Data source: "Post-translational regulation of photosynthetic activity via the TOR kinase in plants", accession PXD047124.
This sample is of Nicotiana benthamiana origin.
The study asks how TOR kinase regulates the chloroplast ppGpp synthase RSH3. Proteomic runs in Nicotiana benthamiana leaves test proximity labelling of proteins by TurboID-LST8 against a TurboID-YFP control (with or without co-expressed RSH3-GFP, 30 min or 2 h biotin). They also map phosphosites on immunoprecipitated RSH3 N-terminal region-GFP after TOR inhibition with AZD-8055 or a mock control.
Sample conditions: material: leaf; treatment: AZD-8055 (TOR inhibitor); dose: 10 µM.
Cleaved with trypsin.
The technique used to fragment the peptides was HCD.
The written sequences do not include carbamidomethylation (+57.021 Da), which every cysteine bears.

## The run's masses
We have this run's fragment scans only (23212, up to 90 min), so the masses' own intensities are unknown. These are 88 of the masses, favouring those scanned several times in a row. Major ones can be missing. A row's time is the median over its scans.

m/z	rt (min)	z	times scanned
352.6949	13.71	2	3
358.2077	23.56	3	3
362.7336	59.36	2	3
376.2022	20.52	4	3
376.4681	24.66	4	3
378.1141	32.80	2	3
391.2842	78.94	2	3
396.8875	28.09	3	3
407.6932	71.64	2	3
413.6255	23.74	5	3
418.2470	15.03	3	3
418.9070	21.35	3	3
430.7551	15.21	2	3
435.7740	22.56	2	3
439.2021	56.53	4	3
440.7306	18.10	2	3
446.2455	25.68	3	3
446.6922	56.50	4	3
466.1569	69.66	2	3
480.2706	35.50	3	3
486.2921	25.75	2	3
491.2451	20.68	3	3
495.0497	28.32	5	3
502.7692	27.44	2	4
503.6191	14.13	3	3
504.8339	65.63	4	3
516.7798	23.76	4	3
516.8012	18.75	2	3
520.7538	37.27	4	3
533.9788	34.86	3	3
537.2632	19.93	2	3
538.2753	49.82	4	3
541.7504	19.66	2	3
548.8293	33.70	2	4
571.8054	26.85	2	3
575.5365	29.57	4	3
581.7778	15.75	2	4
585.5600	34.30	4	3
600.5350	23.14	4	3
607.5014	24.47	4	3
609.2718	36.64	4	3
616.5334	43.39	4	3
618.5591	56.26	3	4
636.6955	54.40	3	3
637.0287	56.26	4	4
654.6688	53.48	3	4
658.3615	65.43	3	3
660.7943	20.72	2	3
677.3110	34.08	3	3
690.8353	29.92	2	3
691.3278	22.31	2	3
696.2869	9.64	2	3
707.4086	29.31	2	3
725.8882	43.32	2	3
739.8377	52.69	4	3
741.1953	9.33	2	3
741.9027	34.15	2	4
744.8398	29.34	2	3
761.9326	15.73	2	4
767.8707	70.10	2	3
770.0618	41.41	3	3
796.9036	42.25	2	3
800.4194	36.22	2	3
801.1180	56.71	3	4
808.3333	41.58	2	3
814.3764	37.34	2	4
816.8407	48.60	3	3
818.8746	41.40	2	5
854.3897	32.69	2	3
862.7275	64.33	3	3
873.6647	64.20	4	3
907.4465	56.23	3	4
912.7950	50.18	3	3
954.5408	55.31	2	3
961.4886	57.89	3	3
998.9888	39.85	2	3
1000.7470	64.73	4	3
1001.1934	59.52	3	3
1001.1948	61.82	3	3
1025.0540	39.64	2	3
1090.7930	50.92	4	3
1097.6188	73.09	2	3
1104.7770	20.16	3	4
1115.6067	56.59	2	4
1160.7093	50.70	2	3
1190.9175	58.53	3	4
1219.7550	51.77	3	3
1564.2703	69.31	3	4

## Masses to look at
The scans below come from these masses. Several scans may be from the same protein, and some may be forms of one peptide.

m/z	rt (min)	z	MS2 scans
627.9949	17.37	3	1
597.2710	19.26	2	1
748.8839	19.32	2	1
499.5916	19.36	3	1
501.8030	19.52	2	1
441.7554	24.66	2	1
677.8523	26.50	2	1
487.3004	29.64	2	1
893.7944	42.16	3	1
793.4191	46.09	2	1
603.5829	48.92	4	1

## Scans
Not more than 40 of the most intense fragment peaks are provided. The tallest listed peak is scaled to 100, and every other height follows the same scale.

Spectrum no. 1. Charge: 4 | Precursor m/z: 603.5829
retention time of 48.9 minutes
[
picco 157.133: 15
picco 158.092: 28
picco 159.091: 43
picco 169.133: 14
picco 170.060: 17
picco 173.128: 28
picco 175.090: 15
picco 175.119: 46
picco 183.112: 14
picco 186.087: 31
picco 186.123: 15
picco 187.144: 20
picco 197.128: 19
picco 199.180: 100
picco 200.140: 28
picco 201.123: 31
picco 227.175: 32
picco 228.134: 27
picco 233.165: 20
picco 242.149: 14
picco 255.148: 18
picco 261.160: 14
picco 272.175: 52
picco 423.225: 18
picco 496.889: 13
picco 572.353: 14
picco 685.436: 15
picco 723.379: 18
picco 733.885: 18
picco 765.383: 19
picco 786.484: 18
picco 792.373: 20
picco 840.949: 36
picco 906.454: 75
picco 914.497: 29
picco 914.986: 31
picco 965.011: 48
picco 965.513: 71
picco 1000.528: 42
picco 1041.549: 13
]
Ions assigned: 175.12: y(1), 572.35: y(5), 685.44: y(6), 786.48: y(7), 733.89: y(12)++, 840.95: y(14)++, 914.50: y(15)++, 965.01: y(16)++, 1000.53: y(17)++, 227.18: b(2), 158.09: y(1)-NH3, 199.18: a(2), 965.51: y(16)++ M+1
Candidate: IINAATFTIEREEHTIGNILR (0.99)
Source protein: DNA-directed RNA polymerases II, IV and V subunit 11-like (LOC104213168, A0A1U7VGD6, Nicotiana sylvestris)

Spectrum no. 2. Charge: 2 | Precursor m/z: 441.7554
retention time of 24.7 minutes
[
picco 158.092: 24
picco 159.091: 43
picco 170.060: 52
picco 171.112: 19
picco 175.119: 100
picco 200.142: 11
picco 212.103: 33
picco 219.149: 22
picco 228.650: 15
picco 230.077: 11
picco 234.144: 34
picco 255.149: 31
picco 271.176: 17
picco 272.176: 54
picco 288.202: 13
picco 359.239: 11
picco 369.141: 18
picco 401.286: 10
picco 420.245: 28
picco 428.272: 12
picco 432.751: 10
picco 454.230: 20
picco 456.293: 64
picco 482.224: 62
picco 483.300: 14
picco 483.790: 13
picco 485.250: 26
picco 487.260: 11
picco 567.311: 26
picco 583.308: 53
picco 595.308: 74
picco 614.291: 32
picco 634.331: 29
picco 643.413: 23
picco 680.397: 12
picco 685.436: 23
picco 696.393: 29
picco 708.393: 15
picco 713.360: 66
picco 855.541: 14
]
Ions assigned: 175.12: y(1), 288.20: y(2), 401.29: y(3), 643.41: y(5), 369.14: b(3), 482.22: b(4), 595.31: b(5), 708.39: b(6), 158.09: y(1)-NH3, 271.18: y(2)-NH3, 212.10: a(2), 454.23: a(4), 567.31: a(5), 680.40: a(6), 432.75: prec-H2O++
Candidate: [Gln->pyro-Glu]-QQELLIR (0.98)
Source protein: dolichyl-diphosphooligosaccharide--protein glycotransferase (LOC104239233, A0A1U7Y026, Nicotiana sylvestris)

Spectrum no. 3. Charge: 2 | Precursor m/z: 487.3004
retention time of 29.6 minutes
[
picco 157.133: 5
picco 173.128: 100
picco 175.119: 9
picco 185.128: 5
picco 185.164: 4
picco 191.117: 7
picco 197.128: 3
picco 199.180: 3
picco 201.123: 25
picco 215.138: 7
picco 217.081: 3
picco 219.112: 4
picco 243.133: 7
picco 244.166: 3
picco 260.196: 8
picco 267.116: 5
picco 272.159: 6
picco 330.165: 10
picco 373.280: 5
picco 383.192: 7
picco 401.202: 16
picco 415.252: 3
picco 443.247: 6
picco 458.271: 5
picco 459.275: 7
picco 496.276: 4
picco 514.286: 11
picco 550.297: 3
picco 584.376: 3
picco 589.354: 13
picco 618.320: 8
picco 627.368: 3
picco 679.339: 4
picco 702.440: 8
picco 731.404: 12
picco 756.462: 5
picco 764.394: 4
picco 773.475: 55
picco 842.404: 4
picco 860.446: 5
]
Ions assigned: 260.20: y(2), 373.28: y(3), 589.35: y(5), 702.44: y(6), 773.48: y(7), 201.12: b(2), 272.16: b(3), 173.13: a(2), 244.17: a(3), 157.13: AI-CO internal, 185.13: AI internal, 215.14: EI-CO internal, 217.08: SE internal, 243.13: EI internal, 330.17: ISE internal, 401.20: AISE internal, 443.25: ISEI internal
Candidate: TVAISEIIK (0.98)
Source protein: Ribonuclease P protein subunit p25-like protein (LOC104232950, A0A1U7WX88, Nicotiana sylvestris)

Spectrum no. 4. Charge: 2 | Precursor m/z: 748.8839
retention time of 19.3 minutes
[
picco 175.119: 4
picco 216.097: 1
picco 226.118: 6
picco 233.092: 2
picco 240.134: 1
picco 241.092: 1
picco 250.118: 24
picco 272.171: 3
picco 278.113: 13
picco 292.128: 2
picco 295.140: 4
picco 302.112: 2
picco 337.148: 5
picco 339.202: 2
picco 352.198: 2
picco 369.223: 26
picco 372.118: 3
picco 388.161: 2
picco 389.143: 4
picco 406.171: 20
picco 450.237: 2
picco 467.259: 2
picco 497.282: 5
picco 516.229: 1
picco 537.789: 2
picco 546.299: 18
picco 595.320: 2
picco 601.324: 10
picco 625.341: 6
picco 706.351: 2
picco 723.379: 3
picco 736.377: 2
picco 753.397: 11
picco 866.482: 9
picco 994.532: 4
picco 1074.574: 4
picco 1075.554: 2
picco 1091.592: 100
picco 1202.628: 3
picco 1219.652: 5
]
Ions assigned: 175.12: y(1), 272.17: y(2), 369.22: y(3), 497.28: y(4), 625.34: y(5), 753.40: y(6), 866.48: y(7), 994.53: y(8), 1091.59: y(9), 546.30: y(9)++, 1219.65: y(10), 278.11: b(2), 406.17: b(3), 352.20: y(3)-NH3, 736.38: y(6)-NH3, 1074.57: y(9)-NH3, 537.79: y(9)-NH3++, 1202.63: y(10)-NH3, 388.16: b(3)-H2O, 389.14: b(3)-NH3, 250.12: a(2), 226.12: QP internal, 292.13: YQ internal, 339.20: PQL internal, 467.26: QPQL internal, 595.32: PQLQQ internal, 723.38: PQLQQQ internal
Candidate: NYQPQLQQQPPR (0.99)
Source protein: Ribonuclease P protein subunit p25-like protein (LOC104232950, A0A1U7WX88, Nicotiana sylvestris)

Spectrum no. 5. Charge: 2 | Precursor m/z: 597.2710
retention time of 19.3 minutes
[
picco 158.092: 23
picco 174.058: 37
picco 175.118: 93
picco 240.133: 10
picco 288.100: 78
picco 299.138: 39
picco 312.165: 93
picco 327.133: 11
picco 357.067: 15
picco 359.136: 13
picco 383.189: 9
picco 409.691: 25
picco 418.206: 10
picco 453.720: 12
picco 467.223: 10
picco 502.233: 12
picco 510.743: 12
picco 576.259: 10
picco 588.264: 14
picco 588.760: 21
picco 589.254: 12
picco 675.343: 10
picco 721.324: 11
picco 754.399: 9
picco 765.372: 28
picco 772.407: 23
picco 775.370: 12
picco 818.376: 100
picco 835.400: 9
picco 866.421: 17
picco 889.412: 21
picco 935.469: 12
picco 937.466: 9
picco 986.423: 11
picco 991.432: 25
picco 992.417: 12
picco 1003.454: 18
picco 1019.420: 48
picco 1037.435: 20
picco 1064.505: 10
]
Ions assigned: 175.12: y(1), 467.22: y(3), 312.17: y(4)++, 835.40: y(6), 418.21: y(6)++, 453.72: y(7)++, 510.74: y(8)++, 174.06: b(1), 288.10: b(2), 359.14: b(3), 1019.42: b(8), 158.09: y(1)-NH3, 721.32: y(5)-NH3, 818.38: y(6)-NH3, 409.69: y(6)-NH3++, 889.41: y(7)-NH3, 1003.45: y(8)-NH3, 502.23: y(8)-NH3++, 991.43: a(8), 588.26: prec-H2O++, 588.76: prec-NH3++
Candidate: [Acetyl]-MNAPDRYER (0.99)
Source protein: DNA-directed RNA polymerases II, IV and V subunit 11-like (LOC104213168, A0A1U7VGD6, Nicotiana sylvestris)

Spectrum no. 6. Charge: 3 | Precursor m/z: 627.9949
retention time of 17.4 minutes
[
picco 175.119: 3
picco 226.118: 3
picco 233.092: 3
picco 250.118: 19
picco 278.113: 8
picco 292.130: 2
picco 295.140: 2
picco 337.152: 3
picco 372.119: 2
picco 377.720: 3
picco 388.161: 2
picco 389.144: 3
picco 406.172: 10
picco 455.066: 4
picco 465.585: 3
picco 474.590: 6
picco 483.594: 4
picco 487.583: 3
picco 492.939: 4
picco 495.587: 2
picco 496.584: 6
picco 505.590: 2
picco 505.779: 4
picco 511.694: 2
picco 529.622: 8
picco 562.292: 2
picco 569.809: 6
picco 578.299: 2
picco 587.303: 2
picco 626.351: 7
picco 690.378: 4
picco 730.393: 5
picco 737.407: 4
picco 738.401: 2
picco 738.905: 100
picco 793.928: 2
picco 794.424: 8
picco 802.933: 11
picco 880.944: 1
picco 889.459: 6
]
Relative to scan 4, the neutral mass is about 385.21 Da heavier. The peaks in common include scan 4's b(2), b(3) and y(1). Moved by the same mass, divided by the ion's charge: scan 4's y(9)++ to 738.91 (y(12)++ here).
Ions assigned: 175.12: y(1), 377.72: y(6)++, 505.78: y(8)++, 569.81: y(9)++, 626.35: y(10)++, 690.38: y(11)++, 738.91: y(12)++, 492.94: y(12)+++, 802.93: y(13)++, 278.11: b(2), 406.17: b(3), 737.41: y(6)-NH3, 730.39: y(12)-NH3++, 793.93: y(13)-H2O++, 794.42: y(13)-NH3++, 388.16: b(3)-H2O, 389.14: b(3)-NH3, 250.12: a(2), 226.12: QP internal, 292.13: YQ internal
Candidate: NYQPQLQQQPPRQTR (0.99)
Source protein: Ribonuclease P protein subunit p25-like protein (LOC104232950, A0A1U7WX88, Nicotiana sylvestris)

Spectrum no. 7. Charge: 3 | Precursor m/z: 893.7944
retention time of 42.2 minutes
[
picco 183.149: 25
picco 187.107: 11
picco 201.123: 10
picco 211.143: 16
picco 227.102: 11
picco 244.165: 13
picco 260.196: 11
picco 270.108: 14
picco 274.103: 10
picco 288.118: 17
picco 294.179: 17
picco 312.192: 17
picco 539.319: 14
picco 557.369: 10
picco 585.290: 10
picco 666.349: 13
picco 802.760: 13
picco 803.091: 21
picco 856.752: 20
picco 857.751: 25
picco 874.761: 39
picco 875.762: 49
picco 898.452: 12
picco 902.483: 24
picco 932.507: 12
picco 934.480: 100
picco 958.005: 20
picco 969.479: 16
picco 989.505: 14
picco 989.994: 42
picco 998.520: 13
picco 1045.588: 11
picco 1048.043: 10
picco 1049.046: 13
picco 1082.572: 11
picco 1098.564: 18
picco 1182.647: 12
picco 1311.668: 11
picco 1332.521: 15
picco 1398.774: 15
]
Ions assigned: 260.20: y(2), 932.51: y(9), 1045.59: y(10), 1182.65: y(11), 934.48: y(18)++, 998.52: y(19)++, 1048.04: y(20)++, 1098.56: y(21)++, 802.76: y(23)+++, 274.10: b(3), 585.29: b(6), 902.48: y(18)-CH4SO++, 989.51: y(19)-H2O++, 989.99: y(19)-NH3++, 666.35: b(7)-H2O, 270.11: PGD internal, 294.18: PLT-H2O internal, 312.19: PLT internal, 539.32: PLTVQ internal, 803.09: y(23)+++ M+1
Candidate: SGEPLTVQPGDGM[Oxidation]VLHLSQASLGELK (0.90)
Source protein: Histone deacetylase HDT1-like (LOC104215953, A0A1U7VH13, Nicotiana sylvestris)

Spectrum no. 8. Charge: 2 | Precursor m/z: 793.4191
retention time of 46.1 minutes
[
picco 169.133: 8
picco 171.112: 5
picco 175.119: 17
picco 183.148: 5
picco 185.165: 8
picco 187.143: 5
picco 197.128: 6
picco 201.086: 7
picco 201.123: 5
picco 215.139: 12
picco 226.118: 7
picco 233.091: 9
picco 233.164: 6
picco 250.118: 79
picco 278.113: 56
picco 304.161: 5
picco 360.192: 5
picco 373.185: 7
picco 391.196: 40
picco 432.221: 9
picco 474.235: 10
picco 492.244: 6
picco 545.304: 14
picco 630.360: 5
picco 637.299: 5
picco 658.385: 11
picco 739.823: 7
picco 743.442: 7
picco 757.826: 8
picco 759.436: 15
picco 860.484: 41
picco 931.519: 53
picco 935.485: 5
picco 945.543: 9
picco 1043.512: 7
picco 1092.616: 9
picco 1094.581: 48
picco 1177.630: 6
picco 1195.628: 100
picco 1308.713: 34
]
Ions assigned: 175.12: y(1), 304.16: y(2), 432.22: y(3), 545.30: y(4), 658.39: y(5), 759.44: y(6), 860.48: y(7), 931.52: y(8), 1094.58: y(9), 1195.63: y(10), 1308.71: y(11), 278.11: b(2), 391.20: b(3), 492.24: b(4), 373.19: b(3)-H2O, 474.24: b(4)-H2O, 637.30: b(5)-H2O, 250.12: a(2), 187.14: IT-CO internal, 197.13: IT-H2O internal, 215.14: IT internal
Candidate: NYITYATTLLQER (0.90)
Source protein: Ribonuclease P protein subunit p25-like protein (LOC104232950, A0A1U7WX88, Nicotiana sylvestris)

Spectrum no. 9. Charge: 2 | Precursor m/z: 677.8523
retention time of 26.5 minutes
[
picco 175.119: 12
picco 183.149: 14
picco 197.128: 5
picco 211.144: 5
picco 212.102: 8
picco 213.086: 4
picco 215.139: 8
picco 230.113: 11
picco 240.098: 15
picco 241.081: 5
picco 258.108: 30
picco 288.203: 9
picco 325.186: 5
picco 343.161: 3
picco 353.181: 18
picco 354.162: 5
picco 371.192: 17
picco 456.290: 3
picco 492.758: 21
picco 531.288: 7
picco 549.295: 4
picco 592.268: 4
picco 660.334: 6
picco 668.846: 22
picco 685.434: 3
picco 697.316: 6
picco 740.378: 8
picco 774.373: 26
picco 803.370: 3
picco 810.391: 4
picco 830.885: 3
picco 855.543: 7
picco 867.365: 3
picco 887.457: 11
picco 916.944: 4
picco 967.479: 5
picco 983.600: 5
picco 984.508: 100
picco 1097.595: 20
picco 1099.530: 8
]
Ions assigned: 175.12: y(1), 288.20: y(2), 531.29: y(4), 660.33: y(5), 774.37: y(6), 887.46: y(7), 984.51: y(8), 492.76: y(8)++, 1097.60: y(9), 549.30: y(9)++, 258.11: b(2), 371.19: b(3), 967.48: y(8)-NH3, 240.10: b(2)-H2O, 241.08: b(2)-NH3, 353.18: b(3)-H2O, 354.16: b(3)-NH3, 230.11: a(2), 668.85: prec-H2O++, 183.15: LP-CO internal, 211.14: LP internal, 325.19: PIN internal, 697.32: PINENE internal
Candidate: QELPINENEIR (0.99)
Source protein: Ribonuclease P protein subunit p25-like protein (LOC104232950, A0A1U7WX88, Nicotiana sylvestris)

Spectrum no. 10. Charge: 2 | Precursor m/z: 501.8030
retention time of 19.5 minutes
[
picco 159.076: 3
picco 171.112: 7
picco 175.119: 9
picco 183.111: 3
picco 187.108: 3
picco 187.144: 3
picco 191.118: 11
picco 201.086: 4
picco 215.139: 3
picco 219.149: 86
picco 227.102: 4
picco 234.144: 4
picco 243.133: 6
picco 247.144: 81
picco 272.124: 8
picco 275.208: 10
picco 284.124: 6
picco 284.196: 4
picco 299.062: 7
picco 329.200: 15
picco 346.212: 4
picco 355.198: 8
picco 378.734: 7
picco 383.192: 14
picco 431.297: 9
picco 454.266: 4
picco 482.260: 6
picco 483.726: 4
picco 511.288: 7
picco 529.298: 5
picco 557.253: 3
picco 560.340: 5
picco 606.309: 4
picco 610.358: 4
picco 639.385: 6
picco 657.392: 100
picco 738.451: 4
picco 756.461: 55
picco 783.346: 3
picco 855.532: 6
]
Ions assigned: 275.21: y(2), 431.30: y(4), 560.34: y(5), 657.39: y(6), 329.20: y(6)++, 756.46: y(7), 378.73: y(7)++, 855.53: y(8), 247.14: b(2), 346.21: b(3), 639.39: y(6)-H2O, 738.45: y(7)-H2O, 219.15: a(2), 227.10: PE internal, 284.12: PEG internal, 383.19: VPEG internal, 511.29: PEGVK internal
Candidate: FVVPEGVKK (0.99)
Source protein: DNA-directed RNA polymerases II, IV and V subunit 11-like (LOC104213168, A0A1U7VGD6, Nicotiana sylvestris)

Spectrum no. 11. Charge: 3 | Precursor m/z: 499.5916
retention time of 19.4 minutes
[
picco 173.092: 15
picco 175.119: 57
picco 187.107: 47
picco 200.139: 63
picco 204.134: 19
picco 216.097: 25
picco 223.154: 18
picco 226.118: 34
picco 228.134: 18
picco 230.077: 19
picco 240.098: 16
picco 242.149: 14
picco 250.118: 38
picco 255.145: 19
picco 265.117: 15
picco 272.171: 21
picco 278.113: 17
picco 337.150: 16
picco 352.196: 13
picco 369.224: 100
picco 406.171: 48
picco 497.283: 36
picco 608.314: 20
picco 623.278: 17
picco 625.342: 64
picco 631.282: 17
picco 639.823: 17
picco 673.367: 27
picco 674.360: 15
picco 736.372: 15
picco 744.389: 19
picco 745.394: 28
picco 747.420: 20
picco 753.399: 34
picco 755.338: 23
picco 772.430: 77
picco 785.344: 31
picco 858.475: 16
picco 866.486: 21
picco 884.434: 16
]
The same neutral mass as scan 4, in a different charge state and at about the same time. The peaks in common include that scan's b(3), y(1), y(2), y(3), y(4), y(5), y(6) and y(7).
Ions assigned: 175.12: y(1), 272.17: y(2), 369.22: y(3), 497.28: y(4), 625.34: y(5), 753.40: y(6), 866.49: y(7), 278.11: b(2), 406.17: b(3), 631.28: b(5), 255.15: y(2)-NH3, 352.20: y(3)-NH3, 608.31: y(5)-NH3, 736.37: y(6)-NH3, 250.12: a(2), 226.12: QP internal, 242.15: QL internal
Candidate: NYQPQLQQQPPR (0.99)
Source protein: Ribonuclease P protein subunit p25-like protein (LOC104232950, A0A1U7WX88, Nicotiana sylvestris)

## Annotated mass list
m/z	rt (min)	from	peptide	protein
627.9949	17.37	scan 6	NYQPQLQQQPPRQTR	Ribonuclease P protein subunit p25-like protein (A0A1U7WX88)
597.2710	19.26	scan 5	[Acetyl]-MNAPDRYER	DNA-directed RNA polymerases II, IV and V subunit 11-like (A0A1U7VGD6)
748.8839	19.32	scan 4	NYQPQLQQQPPR	Ribonuclease P protein subunit p25-like protein (A0A1U7WX88)
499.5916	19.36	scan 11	NYQPQLQQQPPR	Ribonuclease P protein subunit p25-like protein (A0A1U7WX88)
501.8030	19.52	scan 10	FVVPEGVKK	DNA-directed RNA polymerases II, IV and V subunit 11-like (A0A1U7VGD6)
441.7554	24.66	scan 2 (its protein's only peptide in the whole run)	[Gln->pyro-Glu]-QQELLIR	dolichyl-diphosphooligosaccharide--protein glycotransferase (A0A1U7Y026) (rests on one peptide)
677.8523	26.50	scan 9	QELPINENEIR	Ribonuclease P protein subunit p25-like protein (A0A1U7WX88)
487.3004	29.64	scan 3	TVAISEIIK	Ribonuclease P protein subunit p25-like protein (A0A1U7WX88)
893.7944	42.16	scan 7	SGEPLTVQPGDGM[Oxidation]VLHLSQASLGELK	Histone deacetylase HDT1-like (A0A1U7VH13)
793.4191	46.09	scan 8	NYITYATTLLQER	Ribonuclease P protein subunit p25-like protein (A0A1U7WX88)
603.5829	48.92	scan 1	IINAATFTIEREEHTIGNILR	DNA-directed RNA polymerases II, IV and V subunit 11-like (A0A1U7VGD6)

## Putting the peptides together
- Scans 1, 5 and 10: 3 peptides of DNA-directed RNA polymerases II, IV and V subunit 11-like (LOC104213168, A0A1U7VGD6, Nicotiana sylvestris). These scans cover residues 1-18 and 27-47 of its 116 residues.
- Scans 3, 4, 6, 8, 9 and 11: 5 peptides of Ribonuclease P protein subunit p25-like protein (LOC104232950, A0A1U7WX88, Nicotiana sylvestris). These scans cover residues 12-22, 31-43, 60-68 and 141-155 of its 254 residues.